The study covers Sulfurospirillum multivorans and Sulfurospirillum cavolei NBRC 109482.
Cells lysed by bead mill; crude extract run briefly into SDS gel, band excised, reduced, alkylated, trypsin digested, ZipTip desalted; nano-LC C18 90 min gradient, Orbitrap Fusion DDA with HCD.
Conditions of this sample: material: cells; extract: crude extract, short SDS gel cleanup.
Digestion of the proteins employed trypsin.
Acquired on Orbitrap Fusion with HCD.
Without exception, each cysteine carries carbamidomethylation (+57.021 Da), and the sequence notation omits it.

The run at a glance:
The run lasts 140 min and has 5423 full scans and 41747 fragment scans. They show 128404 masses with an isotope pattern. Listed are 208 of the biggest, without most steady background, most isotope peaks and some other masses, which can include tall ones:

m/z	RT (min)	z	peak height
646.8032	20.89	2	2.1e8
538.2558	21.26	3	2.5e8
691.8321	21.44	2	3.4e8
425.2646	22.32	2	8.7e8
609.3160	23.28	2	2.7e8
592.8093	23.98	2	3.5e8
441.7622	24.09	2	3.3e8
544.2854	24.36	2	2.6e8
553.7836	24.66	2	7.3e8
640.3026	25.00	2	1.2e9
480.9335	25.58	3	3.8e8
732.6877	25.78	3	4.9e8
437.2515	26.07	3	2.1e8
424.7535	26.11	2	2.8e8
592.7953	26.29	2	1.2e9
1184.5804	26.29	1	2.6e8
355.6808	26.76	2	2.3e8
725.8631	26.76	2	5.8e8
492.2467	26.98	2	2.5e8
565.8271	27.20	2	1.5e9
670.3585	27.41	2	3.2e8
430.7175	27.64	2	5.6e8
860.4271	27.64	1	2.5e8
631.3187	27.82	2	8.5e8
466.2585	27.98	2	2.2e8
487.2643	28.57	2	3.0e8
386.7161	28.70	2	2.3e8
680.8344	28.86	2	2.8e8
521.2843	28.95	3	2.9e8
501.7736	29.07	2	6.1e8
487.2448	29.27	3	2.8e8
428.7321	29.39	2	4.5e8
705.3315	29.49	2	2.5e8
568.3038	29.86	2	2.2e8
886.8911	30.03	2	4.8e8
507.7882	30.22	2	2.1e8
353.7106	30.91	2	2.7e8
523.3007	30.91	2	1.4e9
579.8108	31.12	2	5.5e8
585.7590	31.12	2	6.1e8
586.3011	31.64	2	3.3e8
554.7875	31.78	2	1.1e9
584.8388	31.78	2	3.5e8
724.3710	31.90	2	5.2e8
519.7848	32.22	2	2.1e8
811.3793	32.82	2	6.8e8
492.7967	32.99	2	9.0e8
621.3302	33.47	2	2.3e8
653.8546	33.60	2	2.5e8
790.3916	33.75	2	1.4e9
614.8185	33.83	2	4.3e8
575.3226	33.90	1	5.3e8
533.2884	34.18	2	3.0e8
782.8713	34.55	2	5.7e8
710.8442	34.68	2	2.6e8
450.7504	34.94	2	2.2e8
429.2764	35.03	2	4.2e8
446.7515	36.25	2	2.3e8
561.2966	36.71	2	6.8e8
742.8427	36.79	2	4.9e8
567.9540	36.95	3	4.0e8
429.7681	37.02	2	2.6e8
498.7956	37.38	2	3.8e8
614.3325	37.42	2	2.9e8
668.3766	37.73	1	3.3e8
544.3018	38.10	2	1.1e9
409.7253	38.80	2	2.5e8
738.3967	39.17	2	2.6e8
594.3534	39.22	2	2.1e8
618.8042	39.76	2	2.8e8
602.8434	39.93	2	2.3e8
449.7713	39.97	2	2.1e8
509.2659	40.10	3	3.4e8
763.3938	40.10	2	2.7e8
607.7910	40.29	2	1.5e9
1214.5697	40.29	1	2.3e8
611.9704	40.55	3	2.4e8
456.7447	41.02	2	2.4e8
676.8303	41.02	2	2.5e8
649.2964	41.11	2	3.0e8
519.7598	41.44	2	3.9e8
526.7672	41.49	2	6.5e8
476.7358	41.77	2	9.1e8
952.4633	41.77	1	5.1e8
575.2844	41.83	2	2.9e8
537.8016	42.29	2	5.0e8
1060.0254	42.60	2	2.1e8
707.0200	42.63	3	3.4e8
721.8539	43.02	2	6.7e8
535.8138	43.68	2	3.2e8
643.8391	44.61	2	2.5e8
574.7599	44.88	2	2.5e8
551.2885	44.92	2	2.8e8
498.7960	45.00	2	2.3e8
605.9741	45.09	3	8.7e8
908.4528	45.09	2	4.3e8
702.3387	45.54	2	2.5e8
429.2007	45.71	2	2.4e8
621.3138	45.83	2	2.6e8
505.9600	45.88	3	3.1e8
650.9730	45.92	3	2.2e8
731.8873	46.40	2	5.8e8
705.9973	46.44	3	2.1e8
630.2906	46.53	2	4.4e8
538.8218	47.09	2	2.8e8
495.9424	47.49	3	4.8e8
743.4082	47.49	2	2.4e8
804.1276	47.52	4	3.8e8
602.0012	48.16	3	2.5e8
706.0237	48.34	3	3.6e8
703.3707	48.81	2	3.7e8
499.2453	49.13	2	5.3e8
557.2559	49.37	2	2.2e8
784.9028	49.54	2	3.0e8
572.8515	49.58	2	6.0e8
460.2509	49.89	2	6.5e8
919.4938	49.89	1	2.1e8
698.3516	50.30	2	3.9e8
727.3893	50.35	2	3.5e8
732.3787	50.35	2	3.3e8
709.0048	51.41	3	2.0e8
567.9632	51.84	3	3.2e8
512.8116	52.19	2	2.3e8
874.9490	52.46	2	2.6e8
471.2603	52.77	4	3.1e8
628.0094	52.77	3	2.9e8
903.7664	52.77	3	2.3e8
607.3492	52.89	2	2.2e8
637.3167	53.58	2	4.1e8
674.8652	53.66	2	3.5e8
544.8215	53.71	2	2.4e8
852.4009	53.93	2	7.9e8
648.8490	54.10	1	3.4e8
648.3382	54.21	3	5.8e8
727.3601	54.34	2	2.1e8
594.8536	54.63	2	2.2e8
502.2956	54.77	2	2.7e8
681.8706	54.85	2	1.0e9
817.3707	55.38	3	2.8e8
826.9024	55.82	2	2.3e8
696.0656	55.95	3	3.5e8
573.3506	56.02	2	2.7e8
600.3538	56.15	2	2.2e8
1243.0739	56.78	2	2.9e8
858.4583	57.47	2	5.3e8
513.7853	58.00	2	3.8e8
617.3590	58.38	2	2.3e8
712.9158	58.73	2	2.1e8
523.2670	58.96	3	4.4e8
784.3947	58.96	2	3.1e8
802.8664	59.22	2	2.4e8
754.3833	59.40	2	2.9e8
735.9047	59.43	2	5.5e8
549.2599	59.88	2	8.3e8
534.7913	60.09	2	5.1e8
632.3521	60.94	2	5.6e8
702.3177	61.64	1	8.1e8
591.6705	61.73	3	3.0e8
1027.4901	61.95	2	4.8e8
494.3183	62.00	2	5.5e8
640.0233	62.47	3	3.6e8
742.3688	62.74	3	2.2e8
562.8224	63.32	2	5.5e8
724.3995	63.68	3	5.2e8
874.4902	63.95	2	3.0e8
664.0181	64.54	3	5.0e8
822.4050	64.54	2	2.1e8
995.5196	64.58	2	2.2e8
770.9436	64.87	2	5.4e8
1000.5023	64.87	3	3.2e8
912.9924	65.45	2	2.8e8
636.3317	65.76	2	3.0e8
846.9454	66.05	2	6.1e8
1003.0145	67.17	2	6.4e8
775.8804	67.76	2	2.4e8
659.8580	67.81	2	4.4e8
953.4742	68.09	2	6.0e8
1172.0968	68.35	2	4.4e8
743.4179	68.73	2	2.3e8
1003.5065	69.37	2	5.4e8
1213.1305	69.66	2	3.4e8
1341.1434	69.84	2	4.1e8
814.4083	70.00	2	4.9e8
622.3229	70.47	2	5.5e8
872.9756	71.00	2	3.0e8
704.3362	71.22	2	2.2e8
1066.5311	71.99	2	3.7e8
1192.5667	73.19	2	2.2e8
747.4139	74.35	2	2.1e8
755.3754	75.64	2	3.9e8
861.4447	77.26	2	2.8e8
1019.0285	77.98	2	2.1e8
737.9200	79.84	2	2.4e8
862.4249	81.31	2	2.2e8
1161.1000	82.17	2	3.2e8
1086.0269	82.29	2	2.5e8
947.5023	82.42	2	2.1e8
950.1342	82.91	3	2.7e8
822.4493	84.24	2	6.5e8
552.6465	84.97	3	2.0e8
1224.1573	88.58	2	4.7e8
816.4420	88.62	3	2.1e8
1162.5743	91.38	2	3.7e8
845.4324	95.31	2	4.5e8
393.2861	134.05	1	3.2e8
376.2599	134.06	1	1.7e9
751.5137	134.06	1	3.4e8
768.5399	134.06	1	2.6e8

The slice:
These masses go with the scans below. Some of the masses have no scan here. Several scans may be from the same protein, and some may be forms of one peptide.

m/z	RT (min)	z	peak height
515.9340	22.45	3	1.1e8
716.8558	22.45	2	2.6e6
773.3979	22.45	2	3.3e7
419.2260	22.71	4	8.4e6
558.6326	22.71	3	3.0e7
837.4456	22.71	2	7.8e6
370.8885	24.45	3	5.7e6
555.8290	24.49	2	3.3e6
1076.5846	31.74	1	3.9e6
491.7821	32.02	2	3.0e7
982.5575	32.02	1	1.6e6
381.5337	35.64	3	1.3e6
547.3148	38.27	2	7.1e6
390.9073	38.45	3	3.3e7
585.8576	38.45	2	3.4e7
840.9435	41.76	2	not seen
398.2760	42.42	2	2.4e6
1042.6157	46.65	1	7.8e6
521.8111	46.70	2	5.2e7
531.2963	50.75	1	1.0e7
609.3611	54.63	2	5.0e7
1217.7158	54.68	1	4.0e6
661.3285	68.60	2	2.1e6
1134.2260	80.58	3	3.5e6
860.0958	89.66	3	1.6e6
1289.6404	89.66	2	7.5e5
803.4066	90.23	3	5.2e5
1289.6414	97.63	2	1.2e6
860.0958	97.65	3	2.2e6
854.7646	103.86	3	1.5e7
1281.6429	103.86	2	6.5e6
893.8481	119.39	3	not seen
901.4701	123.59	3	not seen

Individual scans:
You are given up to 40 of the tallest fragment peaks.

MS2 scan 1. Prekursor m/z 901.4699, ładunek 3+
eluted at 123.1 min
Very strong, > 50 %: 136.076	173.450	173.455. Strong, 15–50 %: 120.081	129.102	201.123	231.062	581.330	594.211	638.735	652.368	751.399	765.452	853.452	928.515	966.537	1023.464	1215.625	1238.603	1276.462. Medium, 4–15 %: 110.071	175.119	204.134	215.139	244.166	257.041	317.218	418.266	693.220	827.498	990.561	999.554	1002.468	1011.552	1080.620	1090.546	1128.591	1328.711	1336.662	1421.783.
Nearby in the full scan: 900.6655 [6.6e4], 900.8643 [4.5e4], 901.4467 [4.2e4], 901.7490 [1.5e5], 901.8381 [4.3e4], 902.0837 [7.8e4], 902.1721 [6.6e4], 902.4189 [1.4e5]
Match: no peptide assigned

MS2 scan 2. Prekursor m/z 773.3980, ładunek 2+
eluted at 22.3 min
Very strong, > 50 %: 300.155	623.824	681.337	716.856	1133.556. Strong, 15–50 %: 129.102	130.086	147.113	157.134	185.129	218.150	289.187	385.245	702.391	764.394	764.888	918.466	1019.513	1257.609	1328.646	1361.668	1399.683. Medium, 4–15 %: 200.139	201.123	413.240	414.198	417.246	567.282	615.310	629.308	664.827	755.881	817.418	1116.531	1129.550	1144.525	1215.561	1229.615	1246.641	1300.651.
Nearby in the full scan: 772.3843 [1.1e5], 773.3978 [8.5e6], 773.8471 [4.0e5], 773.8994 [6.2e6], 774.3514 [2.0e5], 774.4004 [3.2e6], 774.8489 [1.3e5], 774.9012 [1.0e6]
Match: IADLNTTDREQAAK
Confidence in the match: firm, 99%
Source protein: Large ribosomal subunit protein uL11 (rplK, A0AA86E1H4)
Labelled peaks:
129.102  y1-H2O
130.086  y1-NH3
147.113  y1
157.134  a2
185.129  b2
200.139  y2-H2O
201.123  y2-NH3
218.150  y2
289.187  y3
300.155  b3
385.245  a4
413.240  b4
414.198  ADLN internal
417.246  y4
567.282  y10^2+
615.310  y11-NH3^2+
623.824  y11^2+
629.308  b11^2+
664.827  b12^2+
681.337  y12^2+
702.391  y6
716.856  y13^2+
764.394  precursor-H2O^2+
764.888  precursor-NH3^2+
817.418  y7
918.466  y8
1019.513  y9
1116.531  y10-NH3
1129.550  b10
1133.556  y10
1229.615  y11-NH3
1246.641  y11
1257.609  b11
1300.651  a12
1328.646  b12
1361.668  y12
1399.683  b13

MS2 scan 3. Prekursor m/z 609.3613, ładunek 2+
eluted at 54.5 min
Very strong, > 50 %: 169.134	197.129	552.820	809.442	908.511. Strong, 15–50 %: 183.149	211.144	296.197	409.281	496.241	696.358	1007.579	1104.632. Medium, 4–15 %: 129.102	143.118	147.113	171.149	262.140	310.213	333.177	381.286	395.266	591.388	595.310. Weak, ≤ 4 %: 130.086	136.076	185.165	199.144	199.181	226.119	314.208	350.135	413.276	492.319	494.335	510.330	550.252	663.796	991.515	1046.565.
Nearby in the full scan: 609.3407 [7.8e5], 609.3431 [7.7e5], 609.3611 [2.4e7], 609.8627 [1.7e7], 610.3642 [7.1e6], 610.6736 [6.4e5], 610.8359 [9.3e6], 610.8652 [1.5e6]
Match: IPVVITVYADK
Confidence in the match: firm, 99%
Source protein: Large ribosomal subunit protein uL11 (rplK, A0AA86E1H4)
Labelled peaks:
129.102  y1-H2O
130.086  y1-NH3
136.076  immonium Y
147.113  y1
169.134  PV-CO internal
171.149  VV-CO internal
183.149  a2
197.129  PV internal
199.144  VV internal
211.144  b2
262.140  y2
296.197  PVV internal
310.213  b3
314.208  VIT internal
333.177  y3
350.135  YAD internal
381.286  a4
409.281  b4
413.276  VVIT internal
496.241  y4
510.330  PVVIT internal
552.820  y10^2+
595.310  y5
696.358  y6
809.442  y7
908.511  y8
1007.579  y9
1104.632  y10

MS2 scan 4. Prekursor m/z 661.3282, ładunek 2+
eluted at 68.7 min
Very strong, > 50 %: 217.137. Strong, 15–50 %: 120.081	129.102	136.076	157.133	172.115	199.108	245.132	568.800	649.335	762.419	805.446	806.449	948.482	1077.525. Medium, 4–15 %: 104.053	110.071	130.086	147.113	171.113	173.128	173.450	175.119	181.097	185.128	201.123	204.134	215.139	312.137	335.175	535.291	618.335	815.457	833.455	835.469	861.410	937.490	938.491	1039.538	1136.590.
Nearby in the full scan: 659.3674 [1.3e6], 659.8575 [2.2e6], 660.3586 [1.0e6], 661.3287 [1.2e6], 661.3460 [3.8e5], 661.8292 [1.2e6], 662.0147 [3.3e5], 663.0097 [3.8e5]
Match: MLEDAINSLMGK
Confidence in the match: firm, 99%
Source protein: Transcription-repair-coupling factor (mfd, A0AA86ANF2)
Labelled peaks:
104.053  immonium M
129.102  y1-H2O
130.086  y1-NH3
147.113  y1
157.133  AI-CO internal
173.128  SL-CO internal
185.128  AI internal
201.123  SL internal
204.134  y2
217.137  a2
245.132  b2
335.175  y3
535.291  y5
649.335  y6
762.419  y7
833.455  y8
948.482  y9
1077.525  y10

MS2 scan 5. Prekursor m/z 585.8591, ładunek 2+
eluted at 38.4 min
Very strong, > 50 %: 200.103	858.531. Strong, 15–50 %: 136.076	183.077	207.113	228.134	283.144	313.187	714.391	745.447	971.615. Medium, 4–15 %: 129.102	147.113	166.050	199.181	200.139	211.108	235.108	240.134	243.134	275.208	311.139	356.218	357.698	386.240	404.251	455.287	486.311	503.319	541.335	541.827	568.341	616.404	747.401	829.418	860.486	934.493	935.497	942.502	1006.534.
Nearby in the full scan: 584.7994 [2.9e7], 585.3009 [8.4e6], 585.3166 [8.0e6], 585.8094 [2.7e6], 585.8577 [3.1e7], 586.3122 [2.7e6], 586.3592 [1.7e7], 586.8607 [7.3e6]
Match: AQILEIVEKK
Confidence in the match: firm, 99%
Source protein: Large ribosomal subunit protein uL11 (rplK, A0AA86E1H4)
Labelled peaks:
129.102  y1-H2O
147.113  y1
183.077  b2-NH3
200.103  b2
243.134  LE internal
275.208  y2
313.187  b3
356.218  ILE internal
386.240  y3-H2O
404.251  y3
455.287  LEIV internal
486.311  y8^2+
503.319  y4
541.335  y9-H2O^2+
541.827  y9-NH3^2+
616.404  y5
745.447  y6
858.531  y7
971.615  y8

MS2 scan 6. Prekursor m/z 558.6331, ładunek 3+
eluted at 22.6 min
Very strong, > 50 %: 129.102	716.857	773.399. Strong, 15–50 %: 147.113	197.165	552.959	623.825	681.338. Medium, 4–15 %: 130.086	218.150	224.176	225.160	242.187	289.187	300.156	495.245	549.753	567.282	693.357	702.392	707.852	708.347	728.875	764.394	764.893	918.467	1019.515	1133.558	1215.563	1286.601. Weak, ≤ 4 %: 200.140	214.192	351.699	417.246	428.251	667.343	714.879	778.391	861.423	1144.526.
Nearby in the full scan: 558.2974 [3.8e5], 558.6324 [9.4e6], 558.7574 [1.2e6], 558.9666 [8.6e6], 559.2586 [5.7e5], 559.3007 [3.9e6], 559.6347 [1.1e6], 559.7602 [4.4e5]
Relative to scan 2, the neutral mass is about 128.10 Da heavier. Shared peaks include that scan's y6, y8, y9, y10, y10^2+, y11^2+, y12^2+ and y13^2+. Shifted by that mass, divided by the ion's charge: scan 2's b3 to 428.251 (b4 here), b11^2+ to 693.357 (b12^2+ here), b12^2+ to 728.875 (b13^2+ here).
Match: KIADLNTTDREQAAK
Confidence in the match: firm, 99%
Source protein: Large ribosomal subunit protein uL11 (rplK, A0AA86E1H4)
Labelled peaks:
129.102  y1-H2O
130.086  y1-NH3
147.113  y1
200.140  y2-H2O
214.192  a2
218.150  y2
224.176  b2-H2O
225.160  b2-NH3
242.187  b2
289.187  y3
300.156  IAD internal
351.699  y6^2+
417.246  y4
428.251  b4
552.959  precursor-NH3^3+
567.282  y10^2+
623.825  y11^2+
681.338  y12^2+
693.357  b12^2+
702.392  y6
707.852  y13-H2O^2+
708.347  y13-NH3^2+
716.857  y13^2+
728.875  b13^2+
764.394  b14^2+
764.893  y14-NH3^2+
773.399  y14^2+
918.467  y8
1019.515  y9
1133.558  y10

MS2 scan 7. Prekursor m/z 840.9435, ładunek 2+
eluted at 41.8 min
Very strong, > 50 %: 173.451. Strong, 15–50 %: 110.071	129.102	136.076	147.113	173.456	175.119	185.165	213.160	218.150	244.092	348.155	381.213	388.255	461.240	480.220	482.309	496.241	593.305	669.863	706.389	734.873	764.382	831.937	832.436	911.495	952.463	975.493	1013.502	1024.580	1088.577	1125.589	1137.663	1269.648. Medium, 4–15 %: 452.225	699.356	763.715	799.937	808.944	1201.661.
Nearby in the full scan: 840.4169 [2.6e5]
Match: ENVHILSM[Oxidation]SATPIPR
Confidence in the match: firm, 98%
Source protein: Transcription-repair-coupling factor (mfd, A0AA86ANF2)
Labelled peaks:
110.071  immonium H
175.119  y1
244.092  b2
452.225  a4
461.240  ILSM[Oxidation] internal
480.220  b4
482.309  y4
593.305  b5
669.863  y12^2+
706.389  b6
808.944  precursor-CH4SO^2+
831.937  precursor-H2O^2+
832.436  precursor-H2O^2+ 13C
911.495  y9-CH4SO
975.493  y9
1024.580  y10-CH4SO
1088.577  y10
1137.663  y11-CH4SO
1201.661  y11

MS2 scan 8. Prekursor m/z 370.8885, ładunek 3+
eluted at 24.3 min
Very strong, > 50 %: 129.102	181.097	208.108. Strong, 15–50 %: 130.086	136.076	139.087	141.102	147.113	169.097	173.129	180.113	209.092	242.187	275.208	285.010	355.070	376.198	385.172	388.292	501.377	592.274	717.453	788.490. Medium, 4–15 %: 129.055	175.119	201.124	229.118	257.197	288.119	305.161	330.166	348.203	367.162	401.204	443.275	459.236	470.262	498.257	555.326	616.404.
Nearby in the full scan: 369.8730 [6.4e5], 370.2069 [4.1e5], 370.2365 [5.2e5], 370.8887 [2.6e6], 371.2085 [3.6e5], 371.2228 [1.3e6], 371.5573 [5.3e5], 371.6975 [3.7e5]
Match: QPPATDLIKK
Confidence in the match: firm, 99%
Source protein: Large ribosomal subunit protein uL11 (rplK, A0AA86E1H4)
Labelled peaks:
129.102  y1-H2O
130.086  y1-NH3
141.102  PA-CO internal
147.113  y1
169.097  PA internal
201.124  DL-CO internal
208.108  b2-H2O
209.092  b2-NH3
229.118  DL internal
242.187  IK internal
257.197  y2-H2O
275.208  y2
288.119  ATD internal
305.161  b3-H2O
330.166  TDL internal
376.198  b4-H2O
385.172  PATD internal
388.292  y3
401.204  ATDL internal
443.275  y8^2+
498.257  PATDL internal
501.377  y4
592.274  b6-H2O
616.404  y5
717.453  y6
788.490  y7

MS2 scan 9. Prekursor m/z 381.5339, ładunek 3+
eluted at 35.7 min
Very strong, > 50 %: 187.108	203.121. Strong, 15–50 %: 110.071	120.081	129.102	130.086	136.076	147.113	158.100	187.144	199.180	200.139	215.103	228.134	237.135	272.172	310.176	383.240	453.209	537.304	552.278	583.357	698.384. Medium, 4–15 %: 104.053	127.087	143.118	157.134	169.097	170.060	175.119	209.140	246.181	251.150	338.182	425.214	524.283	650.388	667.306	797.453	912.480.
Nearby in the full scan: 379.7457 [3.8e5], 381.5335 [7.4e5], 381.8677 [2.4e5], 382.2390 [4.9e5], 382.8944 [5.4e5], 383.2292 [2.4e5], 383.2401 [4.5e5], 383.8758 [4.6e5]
Match: MVDVDSLHVK
Confidence in the match: firm, 99%
Source protein: Transcription-repair-coupling factor (mfd, A0AA86ANF2)
Labelled peaks:
104.053  immonium M
110.071  immonium H
129.102  y1-H2O
130.086  y1-NH3
147.113  y1
203.121  a2
246.181  y2
338.182  SLH internal
383.240  y3
453.209  DSLH internal
583.357  y5
698.384  y6
797.453  y7
912.480  y8

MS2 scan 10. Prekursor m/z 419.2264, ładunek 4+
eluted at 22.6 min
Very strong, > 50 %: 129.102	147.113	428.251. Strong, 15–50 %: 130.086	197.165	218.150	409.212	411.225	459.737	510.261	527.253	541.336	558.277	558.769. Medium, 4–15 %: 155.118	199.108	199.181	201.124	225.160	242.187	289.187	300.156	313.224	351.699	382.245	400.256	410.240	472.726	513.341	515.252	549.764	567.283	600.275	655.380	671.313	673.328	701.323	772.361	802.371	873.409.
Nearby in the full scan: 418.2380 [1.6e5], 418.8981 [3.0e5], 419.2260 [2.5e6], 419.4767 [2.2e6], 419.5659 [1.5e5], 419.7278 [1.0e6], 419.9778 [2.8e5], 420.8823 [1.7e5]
Same neutral mass as scan 6, at another charge and at about the same time. Recurring here: scan 6's b2, b4, y1, y2, y3, y6^2+ and y10^2+.
Match: KIADLNTTDREQAAK
Confidence in the match: firm, 99%
Source protein: Large ribosomal subunit protein uL11 (rplK, A0AA86E1H4)
Labelled peaks:
129.102  y1-H2O
130.086  y1-NH3
147.113  y1
201.124  y2-NH3
218.150  y2
225.160  b2-NH3
242.187  b2
289.187  y3
300.156  IAD internal
313.224  b3
351.699  y6^2+
400.256  a4
409.212  y7^2+
410.240  b4-H2O
411.225  b4-NH3
428.251  b4
459.737  y8^2+
510.261  y9^2+
513.341  a5
541.336  b5
558.277  y10-H2O^2+
558.769  y10-NH3^2+
567.283  y10^2+
655.380  b6

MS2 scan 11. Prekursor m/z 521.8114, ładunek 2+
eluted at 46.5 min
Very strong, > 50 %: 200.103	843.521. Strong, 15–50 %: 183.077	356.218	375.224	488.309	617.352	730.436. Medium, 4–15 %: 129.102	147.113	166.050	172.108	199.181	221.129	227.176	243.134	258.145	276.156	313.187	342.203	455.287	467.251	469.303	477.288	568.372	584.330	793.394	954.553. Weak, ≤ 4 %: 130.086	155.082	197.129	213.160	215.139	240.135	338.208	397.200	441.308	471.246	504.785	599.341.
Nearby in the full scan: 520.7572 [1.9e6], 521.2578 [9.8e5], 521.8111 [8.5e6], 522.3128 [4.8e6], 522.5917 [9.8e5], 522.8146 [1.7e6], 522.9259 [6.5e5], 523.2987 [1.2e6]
Compared with scan 5, the neutral mass is about 128.10 Da lighter. Recurring here: that scan's b2, b3 and y1. Shifted by that mass: that scan's y3 to 276.156 (y2 here), y4 to 375.224 (y3 here), y5 to 488.309 (y4 here), y6 to 617.352 (y5 here), y7 to 730.436 (y6 here).
Match: AQILEIVEK
Confidence in the match: firm, 99%
Source protein: Large ribosomal subunit protein uL11 (rplK, A0AA86E1H4)
Labelled peaks:
129.102  y1-H2O
130.086  y1-NH3
147.113  y1
172.108  a2
183.077  b2-NH3
199.181  IL-CO internal
200.103  b2
213.160  IV internal
215.139  LE-CO internal
227.176  IL internal
243.134  LE internal
258.145  y2-H2O
276.156  y2
313.187  b3
338.208  ILE-H2O internal
342.203  EIV internal
356.218  ILE internal
375.224  y3
455.287  LEIV internal
469.303  ILEI internal
471.246  EIVE internal
477.288  y8-H2O^2+
488.309  y4
599.341  y5-H2O
617.352  y5
730.436  y6
843.521  y7
954.553  y8-NH3

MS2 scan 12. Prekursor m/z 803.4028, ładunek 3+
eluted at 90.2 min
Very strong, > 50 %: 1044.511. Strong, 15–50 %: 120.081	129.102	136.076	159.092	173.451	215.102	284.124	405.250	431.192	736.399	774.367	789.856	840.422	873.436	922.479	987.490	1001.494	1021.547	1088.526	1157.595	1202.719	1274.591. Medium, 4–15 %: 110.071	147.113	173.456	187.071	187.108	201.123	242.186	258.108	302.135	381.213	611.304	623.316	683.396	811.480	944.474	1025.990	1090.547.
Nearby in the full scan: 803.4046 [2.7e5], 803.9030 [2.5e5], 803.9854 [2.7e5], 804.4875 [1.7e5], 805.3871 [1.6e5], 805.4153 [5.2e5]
Match: DIHSLGLWVLGESGAVYTESFK
Confidence in the match: good, 90%
Source protein: Transcription-repair-coupling factor (mfd, A0AA86ANF2)
Labelled peaks:
110.071  immonium H
120.081  immonium F
129.102  y1-H2O
136.076  immonium Y
147.113  y1
159.092  immonium W
187.071  GE internal
201.123  a2
381.213  y3
611.304  y5
623.316  b6
736.399  b7
774.367  y6
873.436  y7
922.479  b8
944.474  y8
1001.494  y9
1021.547  b9
1088.526  y10
1090.547  y20^2+
1274.591  y12

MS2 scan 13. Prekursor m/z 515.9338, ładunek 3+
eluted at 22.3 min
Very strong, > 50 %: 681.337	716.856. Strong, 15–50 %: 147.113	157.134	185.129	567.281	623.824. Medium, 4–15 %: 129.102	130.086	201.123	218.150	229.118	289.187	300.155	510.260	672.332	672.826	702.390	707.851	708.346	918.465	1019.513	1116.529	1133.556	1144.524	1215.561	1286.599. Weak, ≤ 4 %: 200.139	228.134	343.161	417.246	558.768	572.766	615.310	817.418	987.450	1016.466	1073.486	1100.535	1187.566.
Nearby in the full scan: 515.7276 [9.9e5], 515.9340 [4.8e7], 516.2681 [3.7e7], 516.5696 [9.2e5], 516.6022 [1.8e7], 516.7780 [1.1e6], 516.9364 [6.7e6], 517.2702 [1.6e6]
The same neutral mass as scan 2, in a different charge state and at about the same time. Recurring here: that scan's y7, y8, y9, y10, y10^2+, y11^2+, y12^2+ and y13^2+.
Match: IADLNTTDREQAAK
Confidence in the match: firm, 99%
Source protein: Large ribosomal subunit protein uL11 (rplK, A0AA86E1H4)
Labelled peaks:
129.102  y1-H2O
130.086  y1-NH3
147.113  y1
157.134  a2
185.129  b2
200.139  y2-H2O
201.123  y2-NH3
218.150  y2
228.134  LN internal
229.118  DL internal
289.187  y3
300.155  b3
343.161  DLN internal
417.246  y4
510.260  y9^2+
558.768  y10-NH3^2+
567.281  y10^2+
615.310  y11-NH3^2+
623.824  y11^2+
672.332  y12-H2O^2+
672.826  y12-NH3^2+
681.337  y12^2+
702.390  y6
707.851  y13-H2O^2+
708.346  y13-NH3^2+
716.856  y13^2+
817.418  y7
918.465  y8
1019.513  y9
1116.529  y10-NH3
1133.556  y10

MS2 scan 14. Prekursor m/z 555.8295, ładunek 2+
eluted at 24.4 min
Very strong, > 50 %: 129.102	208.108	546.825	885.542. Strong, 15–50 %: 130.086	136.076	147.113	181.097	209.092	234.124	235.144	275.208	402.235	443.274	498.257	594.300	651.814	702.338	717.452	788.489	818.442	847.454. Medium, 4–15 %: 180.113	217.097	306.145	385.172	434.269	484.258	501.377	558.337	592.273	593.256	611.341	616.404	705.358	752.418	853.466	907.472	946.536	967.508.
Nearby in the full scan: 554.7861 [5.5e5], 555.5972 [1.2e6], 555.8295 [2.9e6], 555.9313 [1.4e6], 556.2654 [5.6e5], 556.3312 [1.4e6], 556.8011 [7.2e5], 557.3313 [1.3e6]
Same neutral mass as scan 8, at another charge and at about the same time. Shared peaks include that scan's y1, y2, y4, y5, y6, y7 and y8^2+.
Match: QPPATDLIKK
Confidence in the match: firm, 99%
Source protein: Large ribosomal subunit protein uL11 (rplK, A0AA86E1H4)
Labelled peaks:
129.102  y1-H2O
130.086  y1-NH3
147.113  y1
208.108  b2-H2O
209.092  b2-NH3
275.208  y2
306.145  b3-NH3
385.172  PATD internal
434.269  y8-H2O^2+
443.274  y8^2+
498.257  PATDL internal
501.377  y4
546.825  precursor-H2O^2+
592.273  b6-H2O
593.256  b6-NH3
611.341  PATDLI internal
616.404  y5
705.358  b7-H2O
717.452  y6
788.489  y7
818.442  b8-H2O
885.542  y8
946.536  b9-H2O
Probable second peptide in the scan: NFTDGYNTGHRPGTK/3 at m/z 555.59, with y4 402.235, y5 558.337, y7 752.418, y8 853.466, y9 967.508

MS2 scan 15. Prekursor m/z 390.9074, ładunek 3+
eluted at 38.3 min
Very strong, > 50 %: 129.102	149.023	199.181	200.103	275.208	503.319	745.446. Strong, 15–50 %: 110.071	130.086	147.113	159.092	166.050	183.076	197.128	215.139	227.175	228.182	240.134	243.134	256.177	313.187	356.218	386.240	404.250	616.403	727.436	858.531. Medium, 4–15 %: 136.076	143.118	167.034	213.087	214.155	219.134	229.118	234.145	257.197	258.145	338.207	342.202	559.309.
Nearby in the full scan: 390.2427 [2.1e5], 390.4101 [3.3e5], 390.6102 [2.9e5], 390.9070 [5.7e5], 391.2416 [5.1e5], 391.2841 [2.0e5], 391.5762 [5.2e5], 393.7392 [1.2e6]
The same neutral mass as scan 5, at another charge and at about the same time. Recurring here: scan 5's b3, y1, y2, y3, y4, y5, y6 and y7.
Match: AQILEIVEKK
Confidence in the match: firm, 99%
Source protein: Large ribosomal subunit protein uL11 (rplK, A0AA86E1H4)
Labelled peaks:
129.102  y1-H2O
130.086  y1-NH3
147.113  y1
183.076  b2-NH3
199.181  IL-CO internal
200.103  b2
215.139  LE-CO internal
227.175  IL internal
229.118  VE internal
240.134  EK-H2O internal
243.134  LE internal
257.197  y2-H2O
258.145  EK internal
275.208  y2
313.187  b3
338.207  ILE-H2O internal
342.202  EIV internal
356.218  ILE internal
386.240  y3-H2O
404.250  y3
503.319  y4
616.403  y5
727.436  y6-H2O
745.446  y6
858.531  y7

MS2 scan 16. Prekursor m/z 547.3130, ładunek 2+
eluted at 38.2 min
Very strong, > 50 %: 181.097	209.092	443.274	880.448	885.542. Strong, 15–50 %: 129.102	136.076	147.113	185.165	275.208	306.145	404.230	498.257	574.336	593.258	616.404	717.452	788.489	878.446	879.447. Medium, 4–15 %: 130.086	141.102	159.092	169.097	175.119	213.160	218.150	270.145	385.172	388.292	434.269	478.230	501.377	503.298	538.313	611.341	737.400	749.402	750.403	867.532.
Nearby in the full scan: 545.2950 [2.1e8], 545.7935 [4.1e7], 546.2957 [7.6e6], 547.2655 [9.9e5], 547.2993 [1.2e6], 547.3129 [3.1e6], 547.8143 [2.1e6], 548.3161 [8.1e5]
Compared with scan 8, the neutral mass is about 17.03 Da lighter. Recurring here: that scan's y1, y2, y3, y4, y5, y6, y7 and y8^2+.
Match: [Gln->pyro-Glu]-QPPATDLIKK
Confidence in the match: good, 90%
Source protein: Large ribosomal subunit protein uL11 (rplK, A0AA86E1H4)
Labelled peaks:
129.102  y1-H2O
130.086  y1-NH3
141.102  PA-CO internal
147.113  y1
169.097  PA internal
181.097  a2
209.092  b2
270.145  PAT internal
275.208  y2
306.145  b3
385.172  PATD internal
388.292  y3
434.269  y8-H2O^2+
443.274  y8^2+
478.230  b5
498.257  PATDL internal
501.377  y4
538.313  precursor-H2O^2+
593.258  b6
611.341  PATDLI internal
616.404  y5
717.452  y6
788.489  y7
867.532  y8-H2O
885.542  y8

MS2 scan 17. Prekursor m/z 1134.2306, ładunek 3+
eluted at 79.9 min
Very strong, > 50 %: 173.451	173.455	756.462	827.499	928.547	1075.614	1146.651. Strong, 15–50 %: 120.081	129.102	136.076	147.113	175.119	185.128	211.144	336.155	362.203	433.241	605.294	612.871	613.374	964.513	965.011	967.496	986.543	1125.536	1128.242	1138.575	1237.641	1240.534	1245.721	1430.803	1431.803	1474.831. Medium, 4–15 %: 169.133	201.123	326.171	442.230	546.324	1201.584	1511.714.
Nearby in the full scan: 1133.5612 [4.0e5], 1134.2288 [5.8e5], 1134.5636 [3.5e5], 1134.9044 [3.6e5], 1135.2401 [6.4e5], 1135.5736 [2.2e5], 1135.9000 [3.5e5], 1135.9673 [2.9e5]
Match: unknown

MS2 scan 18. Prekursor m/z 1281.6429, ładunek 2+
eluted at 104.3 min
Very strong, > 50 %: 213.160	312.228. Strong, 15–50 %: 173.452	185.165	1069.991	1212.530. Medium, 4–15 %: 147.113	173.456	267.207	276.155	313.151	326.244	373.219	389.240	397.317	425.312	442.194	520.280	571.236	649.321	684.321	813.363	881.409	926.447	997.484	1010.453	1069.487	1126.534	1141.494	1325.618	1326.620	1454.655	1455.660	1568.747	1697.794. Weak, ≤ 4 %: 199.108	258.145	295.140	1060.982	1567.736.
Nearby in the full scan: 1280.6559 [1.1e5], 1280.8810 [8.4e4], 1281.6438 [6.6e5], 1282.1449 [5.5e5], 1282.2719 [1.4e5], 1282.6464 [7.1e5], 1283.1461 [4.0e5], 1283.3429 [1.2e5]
Match: VLVIPTNEELEIAMETMEMIEK
Confidence in the match: firm, 99%
Source protein: Acetate kinase (ackA, A0AA86ALM5)
Labelled peaks:
147.113  y1
185.165  a2
199.108  PT internal
213.160  b2
258.145  y2-H2O
276.155  y2
295.140  PTN-H2O internal
312.228  b3
313.151  PTN internal
326.244  LVI internal
389.240  y3
397.317  a4
425.312  b4
442.194  PTNE internal
520.280  y4
571.236  PTNEE internal
649.321  y5
684.321  PTNEEL internal
881.409  y7
1010.453  y8
1060.982  y18-NH3^2+
1069.487  y18^2+
1141.494  y9
1212.530  y10
1325.618  y11
1454.655  y12
1455.660  y12 13C
1567.736  y13
1568.747  y13 13C

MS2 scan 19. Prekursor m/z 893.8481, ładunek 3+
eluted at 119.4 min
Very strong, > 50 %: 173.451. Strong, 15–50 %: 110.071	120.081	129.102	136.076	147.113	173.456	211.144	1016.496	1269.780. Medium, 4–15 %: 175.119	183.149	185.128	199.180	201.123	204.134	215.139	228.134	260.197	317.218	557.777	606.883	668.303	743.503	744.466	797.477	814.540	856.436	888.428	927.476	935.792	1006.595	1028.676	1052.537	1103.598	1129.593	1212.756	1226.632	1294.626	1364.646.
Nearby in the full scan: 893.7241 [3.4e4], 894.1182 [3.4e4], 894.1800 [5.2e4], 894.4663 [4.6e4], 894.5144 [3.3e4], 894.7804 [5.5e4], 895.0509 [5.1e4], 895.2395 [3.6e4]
Match: EPFMVPIAMPLIAGPSTLATLLVLGK
Confidence in the match: good, 90%
Source protein: UPF0056 membrane protein (SMUL_0161, A0AA86AKZ9)
Labelled peaks:
120.081  immonium F
129.102  y1-H2O
147.113  y1
204.134  y2
317.218  y3
606.883  y12^2+
743.503  y7
814.540  y8
1016.496  b9
1028.676  y10
1212.756  y12
1226.632  b11
1269.780  y13

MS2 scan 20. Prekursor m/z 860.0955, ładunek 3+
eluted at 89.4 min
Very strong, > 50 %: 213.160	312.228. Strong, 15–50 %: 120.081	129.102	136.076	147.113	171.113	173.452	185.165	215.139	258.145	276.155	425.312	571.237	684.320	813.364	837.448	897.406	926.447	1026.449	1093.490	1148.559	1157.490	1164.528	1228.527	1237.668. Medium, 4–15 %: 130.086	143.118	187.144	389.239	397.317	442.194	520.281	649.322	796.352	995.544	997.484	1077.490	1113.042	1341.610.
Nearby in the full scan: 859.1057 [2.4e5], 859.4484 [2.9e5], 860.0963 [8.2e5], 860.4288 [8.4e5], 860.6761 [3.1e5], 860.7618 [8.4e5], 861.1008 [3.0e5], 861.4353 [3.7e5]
Relative to scan 18, this peptide measures about 15.99 Da heavier. Recurring here: scan 18's b2, b3, b4, y1, y2, y3, y4 and y5. Shifted by that mass: that scan's y7 to 897.406, y8 to 1026.449, y9 to 1157.490, y10 to 1228.527, y11 to 1341.610.
Match: VLVIPTNEELEIAMETM[Oxidation]EMIEK
Confidence in the match: firm, 99%
Source protein: Acetate kinase (ackA, A0AA86ALM5)
Labelled peaks:
129.102  y1-H2O
130.086  y1-NH3
147.113  y1
185.165  a2
213.160  b2
258.145  y2-H2O
276.155  y2
312.228  b3
389.239  y3
397.317  a4
425.312  b4
442.194  PTNE internal
520.281  y4
571.237  PTNEE internal
649.322  y5
684.320  PTNEEL internal
796.352  y6
897.406  y7
995.544  b9
1026.449  y8
1077.490  y18^2+
1093.490  y9-CH4SO
1157.490  y9
1164.528  y10-CH4SO
1228.527  y10
1237.668  b11
1341.610  y11

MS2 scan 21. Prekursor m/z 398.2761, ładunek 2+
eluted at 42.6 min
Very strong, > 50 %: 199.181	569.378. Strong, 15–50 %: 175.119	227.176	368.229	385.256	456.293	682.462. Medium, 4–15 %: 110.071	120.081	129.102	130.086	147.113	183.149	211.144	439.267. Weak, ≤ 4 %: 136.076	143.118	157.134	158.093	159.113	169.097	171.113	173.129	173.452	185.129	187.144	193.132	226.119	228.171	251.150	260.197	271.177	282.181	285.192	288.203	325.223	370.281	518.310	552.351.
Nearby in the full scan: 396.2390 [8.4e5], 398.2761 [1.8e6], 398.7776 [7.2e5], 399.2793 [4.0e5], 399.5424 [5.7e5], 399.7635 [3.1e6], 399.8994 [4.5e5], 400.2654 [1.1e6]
Match: ILIAPIR
Confidence in the match: fair, 70%
Other possibilities: LLIAPIR (speculative, 25%)
Source protein: Transcription-repair-coupling factor (mfd, A0AA86ANF2)
Labelled peaks under the best match:
157.134  IA-CO internal
158.093  y1-NH3
169.097  AP internal
175.119  y1
183.149  PI-CO internal
185.129  IA internal
199.181  a2
211.144  PI internal
227.176  b2
271.177  y2-NH3
282.181  IAP internal
285.192  y5^2+
288.203  y2
368.229  y3-NH3
385.256  y3
439.267  y4-NH3
456.293  y4
552.351  y5-NH3
569.378  y5
682.462  y6

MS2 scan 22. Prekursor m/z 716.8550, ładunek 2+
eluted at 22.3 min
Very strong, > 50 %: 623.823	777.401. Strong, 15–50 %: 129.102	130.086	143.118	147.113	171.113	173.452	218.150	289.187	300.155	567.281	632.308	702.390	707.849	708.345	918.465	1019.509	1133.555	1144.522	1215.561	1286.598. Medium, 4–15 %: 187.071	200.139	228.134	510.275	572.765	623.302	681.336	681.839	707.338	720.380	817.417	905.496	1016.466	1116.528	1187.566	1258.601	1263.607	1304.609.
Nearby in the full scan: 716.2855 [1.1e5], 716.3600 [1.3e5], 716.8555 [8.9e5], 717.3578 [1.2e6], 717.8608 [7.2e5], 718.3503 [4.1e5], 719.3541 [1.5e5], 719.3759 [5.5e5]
Relative to scan 13, the neutral mass is about 113.08 Da lighter. The two peak together, so the shorter may have broken off the longer in the ion source. Shared peaks include that scan's y6, y7, y8, y9, y10, y10^2+, y11^2+ and y12^2+. Shifted by that mass: scan 13's b3 to 187.071 (b2 here).
Match: ADLNTTDREQAAK
Confidence in the match: firm, 99%
Source protein: Large ribosomal subunit protein uL11 (rplK, A0AA86E1H4)
Labelled peaks:
129.102  y1-H2O
130.086  y1-NH3
147.113  y1
187.071  b2
200.139  y2-H2O
218.150  y2
228.134  LN internal
289.187  y3
300.155  b3
567.281  y10^2+
572.765  b10^2+
623.823  y11^2+
681.336  y12^2+
681.839  y12^2+ 13C
702.390  y6
707.849  precursor-H2O^2+
708.345  precursor-NH3^2+
817.417  y7
918.465  y8
1016.466  b9
1019.509  y9
1116.528  y10-NH3
1133.555  y10
1144.522  b10
1187.566  a11
1215.561  b11
1258.601  a12
1286.598  b12

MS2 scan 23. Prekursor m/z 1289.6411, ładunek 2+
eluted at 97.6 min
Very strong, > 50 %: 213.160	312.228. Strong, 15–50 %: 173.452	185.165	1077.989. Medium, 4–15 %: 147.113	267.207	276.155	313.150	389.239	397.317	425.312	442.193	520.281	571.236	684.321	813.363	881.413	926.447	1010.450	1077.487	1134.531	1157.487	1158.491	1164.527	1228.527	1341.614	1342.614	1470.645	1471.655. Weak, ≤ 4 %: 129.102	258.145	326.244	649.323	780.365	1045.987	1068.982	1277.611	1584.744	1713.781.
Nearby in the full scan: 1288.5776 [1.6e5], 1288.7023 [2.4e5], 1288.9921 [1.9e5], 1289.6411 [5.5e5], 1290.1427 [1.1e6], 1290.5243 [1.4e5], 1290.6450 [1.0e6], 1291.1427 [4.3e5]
The same neutral mass as scan 20, in a different charge state, but 8 min later. A modification may sit on another residue here, which would move the fragments between the two sites. The peaks in common include that scan's y2, y3, y4, y5, y9, y10, y11 and y18^2+.
Match: VLVIPTNEELEIAM[Oxidation]ETMEMIEK
Confidence in the match: firm, 99%
Source protein: Acetate kinase (ackA, A0AA86ALM5)
Labelled peaks:
129.102  y1-H2O
147.113  y1
185.165  a2
213.160  b2
258.145  y2-H2O
276.155  y2
312.228  b3
313.150  PTN internal
326.244  LVI internal
389.239  y3
397.317  a4
425.312  b4
442.193  PTNE internal
520.281  y4
571.236  PTNEE internal
649.323  y5
684.321  PTNEEL internal
780.365  y6
881.413  y7
1010.450  y8
1068.982  y18-NH3^2+
1077.487  y18^2+
1157.487  y9
1158.491  y9 13C
1164.527  y10-CH4SO
1228.527  y10
1277.611  y11-CH4SO
1341.614  y11
1342.614  y11 13C
1470.645  y12
1471.655  y12 13C

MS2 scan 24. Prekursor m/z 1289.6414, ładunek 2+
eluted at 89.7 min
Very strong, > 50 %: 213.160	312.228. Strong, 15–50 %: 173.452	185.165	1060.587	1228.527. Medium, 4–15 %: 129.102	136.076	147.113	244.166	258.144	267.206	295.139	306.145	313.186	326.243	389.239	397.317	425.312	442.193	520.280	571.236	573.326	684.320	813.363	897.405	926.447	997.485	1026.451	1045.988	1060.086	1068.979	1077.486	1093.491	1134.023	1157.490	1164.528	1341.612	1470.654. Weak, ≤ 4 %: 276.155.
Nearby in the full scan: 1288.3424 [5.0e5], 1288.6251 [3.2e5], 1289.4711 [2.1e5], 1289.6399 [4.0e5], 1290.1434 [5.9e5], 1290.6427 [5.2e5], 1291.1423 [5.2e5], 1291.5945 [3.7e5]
Same precursor as scan 23, but 8 min earlier. A modification may sit on another residue here, which would move the fragments between the two sites. The peaks in common include that scan's y2, y3, y4, y9, y10, y11, y12 and y18^2+.
Match: VLVIPTNEELEIAMETM[Oxidation]EMIEK
Confidence in the match: good, 95%
Source protein: Acetate kinase (ackA, A0AA86ALM5)
Labelled peaks:
129.102  y1-H2O
147.113  y1
185.165  a2
213.160  b2
258.144  y2-H2O
276.155  y2
312.228  b3
326.243  LVI internal
389.239  y3
397.317  a4
425.312  b4
442.193  PTNE internal
520.280  y4
571.236  PTNEE internal
684.320  PTNEEL internal
897.405  y7
1026.451  y8
1068.979  y18-NH3^2+
1077.486  y18^2+
1093.491  y9-CH4SO
1134.023  y19^2+
1157.490  y9
1164.528  y10-CH4SO
1228.527  y10
1341.612  y11
1470.654  y12

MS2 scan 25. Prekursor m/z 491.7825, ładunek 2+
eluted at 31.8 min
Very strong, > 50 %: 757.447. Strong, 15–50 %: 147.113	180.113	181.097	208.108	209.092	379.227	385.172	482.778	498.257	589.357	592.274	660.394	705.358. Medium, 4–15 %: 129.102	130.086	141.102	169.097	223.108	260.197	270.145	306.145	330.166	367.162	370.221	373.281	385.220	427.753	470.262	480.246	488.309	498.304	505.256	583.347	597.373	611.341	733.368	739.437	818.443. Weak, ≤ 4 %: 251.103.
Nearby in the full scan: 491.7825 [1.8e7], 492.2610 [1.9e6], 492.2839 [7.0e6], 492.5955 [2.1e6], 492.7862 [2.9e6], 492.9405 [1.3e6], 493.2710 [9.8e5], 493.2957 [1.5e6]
Relative to scan 8, the neutral mass is about 128.09 Da lighter. Shared peaks include scan 8's y1. Moved by the same mass: scan 8's y3 to 260.197 (y2 here), y4 to 373.281 (y3 here), y5 to 488.309 (y4 here), y6 to 589.357 (y5 here), y7 to 660.394 (y6 here).
Match: QPPATDLIK
Confidence in the match: firm, 99%
Source protein: Large ribosomal subunit protein uL11 (rplK, A0AA86E1H4)
Labelled peaks:
129.102  y1-H2O
130.086  y1-NH3
141.102  PA-CO internal
147.113  y1
169.097  PA internal
208.108  b2-H2O
209.092  b2-NH3
260.197  y2
270.145  PAT internal
306.145  b3-NH3
330.166  TDL internal
370.221  y7-H2O^2+
373.281  y3
379.227  y7^2+
385.172  PATD internal
427.753  y8^2+
482.778  precursor-H2O^2+
488.309  y4
498.257  PATDL internal
589.357  y5
592.274  b6-H2O
611.341  PATDLI internal
660.394  y6
705.358  b7-H2O
739.437  y7-H2O
757.447  y7
818.443  b8-H2O

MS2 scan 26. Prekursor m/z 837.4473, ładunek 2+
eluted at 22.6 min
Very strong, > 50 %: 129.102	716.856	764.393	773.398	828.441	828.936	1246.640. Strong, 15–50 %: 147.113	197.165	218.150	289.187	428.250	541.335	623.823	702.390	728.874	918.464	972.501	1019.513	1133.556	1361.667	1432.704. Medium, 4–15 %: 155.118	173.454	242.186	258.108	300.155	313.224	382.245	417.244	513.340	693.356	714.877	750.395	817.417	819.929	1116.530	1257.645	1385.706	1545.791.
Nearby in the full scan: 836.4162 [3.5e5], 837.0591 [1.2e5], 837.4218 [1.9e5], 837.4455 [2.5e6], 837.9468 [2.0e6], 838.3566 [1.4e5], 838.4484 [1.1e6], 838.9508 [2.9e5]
Same neutral mass as scan 6, at another charge and at about the same time. Recurring here: that scan's y4, y6, y8, y9, y10, y11^2+, y13^2+ and y14^2+.
Match: KIADLNTTDREQAAK
Confidence in the match: firm, 99%
Source protein: Large ribosomal subunit protein uL11 (rplK, A0AA86E1H4)
Labelled peaks:
129.102  y1-H2O
147.113  y1
218.150  y2
242.186  b2
258.108  EQ internal
289.187  y3
300.155  IAD internal
313.224  b3
417.244  y4
428.250  b4
513.340  a5
541.335  b5
623.823  y11^2+
693.356  b12^2+
702.390  y6
716.856  y13^2+
728.874  b13^2+
764.393  b14^2+
773.398  y14^2+
817.417  y7
828.441  precursor-H2O^2+
828.936  precursor-NH3^2+
918.464  y8
972.501  b9
1019.513  y9
1116.530  y10-NH3
1133.556  y10
1246.640  y11
1257.645  b11
1361.667  y12
1385.706  b12
1432.704  y13
1545.791  y14

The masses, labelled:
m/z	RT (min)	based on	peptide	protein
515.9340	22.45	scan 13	IADLNTTDREQAAK	rplK
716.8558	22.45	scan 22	ADLNTTDREQAAK	rplK
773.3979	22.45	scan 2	IADLNTTDREQAAK	rplK
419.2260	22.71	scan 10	KIADLNTTDREQAAK	rplK
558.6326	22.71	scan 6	KIADLNTTDREQAAK	rplK
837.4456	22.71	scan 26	KIADLNTTDREQAAK	rplK
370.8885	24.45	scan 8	QPPATDLIKK	rplK
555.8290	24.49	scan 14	QPPATDLIKK	rplK
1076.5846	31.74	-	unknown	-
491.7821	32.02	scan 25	QPPATDLIK	rplK
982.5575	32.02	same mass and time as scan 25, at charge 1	QPPATDLIK	rplK
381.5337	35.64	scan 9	MVDVDSLHVK	mfd
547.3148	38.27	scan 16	[Gln->pyro-Glu]-QPPATDLIKK	rplK
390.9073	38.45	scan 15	AQILEIVEKK	rplK
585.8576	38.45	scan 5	AQILEIVEKK	rplK
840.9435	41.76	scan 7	ENVHILSM[Oxidation]SATPIPR	mfd
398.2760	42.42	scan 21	ILIAPIR (I or L uncertain)	mfd
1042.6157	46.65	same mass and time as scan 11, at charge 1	AQILEIVEK	rplK
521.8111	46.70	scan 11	AQILEIVEK	rplK
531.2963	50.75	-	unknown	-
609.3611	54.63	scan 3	IPVVITVYADK	rplK
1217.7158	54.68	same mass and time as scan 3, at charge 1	IPVVITVYADK	rplK
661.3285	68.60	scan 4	MLEDAINSLMGK	mfd
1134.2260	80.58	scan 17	unknown	-
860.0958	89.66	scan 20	VLVIPTNEELEIAMETM[Oxidation]EMIEK	ackA
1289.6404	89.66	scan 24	VLVIPTNEELEIAMETM[Oxidation]EMIEK	ackA
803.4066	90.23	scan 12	DIHSLGLWVLGESGAVYTESFK	mfd
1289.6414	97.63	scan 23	VLVIPTNEELEIAM[Oxidation]ETMEMIEK	ackA
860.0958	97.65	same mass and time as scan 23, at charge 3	VLVIPTNEELEIAM[Oxidation]ETMEMIEK	ackA
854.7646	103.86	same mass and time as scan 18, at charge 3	VLVIPTNEELEIAMETMEMIEK	ackA
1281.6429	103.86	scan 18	VLVIPTNEELEIAMETMEMIEK	ackA
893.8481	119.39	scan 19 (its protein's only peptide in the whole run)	EPFMVPIAMPLIAGPSTLATLLVLGK	UPF0056 membrane protein (A0AA86AKZ9) (rests on one peptide)
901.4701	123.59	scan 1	unknown	-

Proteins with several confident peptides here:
- Scans 2, 3, 5, 6, 8, 10, 11, 13, 14, 15, 16, 22, 25 and 26: 8 peptides of Large ribosomal subunit protein uL11 (rplK, A0AA86E1H4). These scans cover residues 54-64, 72-81 and 103-126 of its 141 residues.
- Scans 4, 7, 9, 12 and 21: 5 peptides of Transcription-repair-coupling factor (mfd, A0AA86ANF2). These scans cover residues 81-87, 216-237, 306-315, 622-636 and 853-864 of its 989 residues.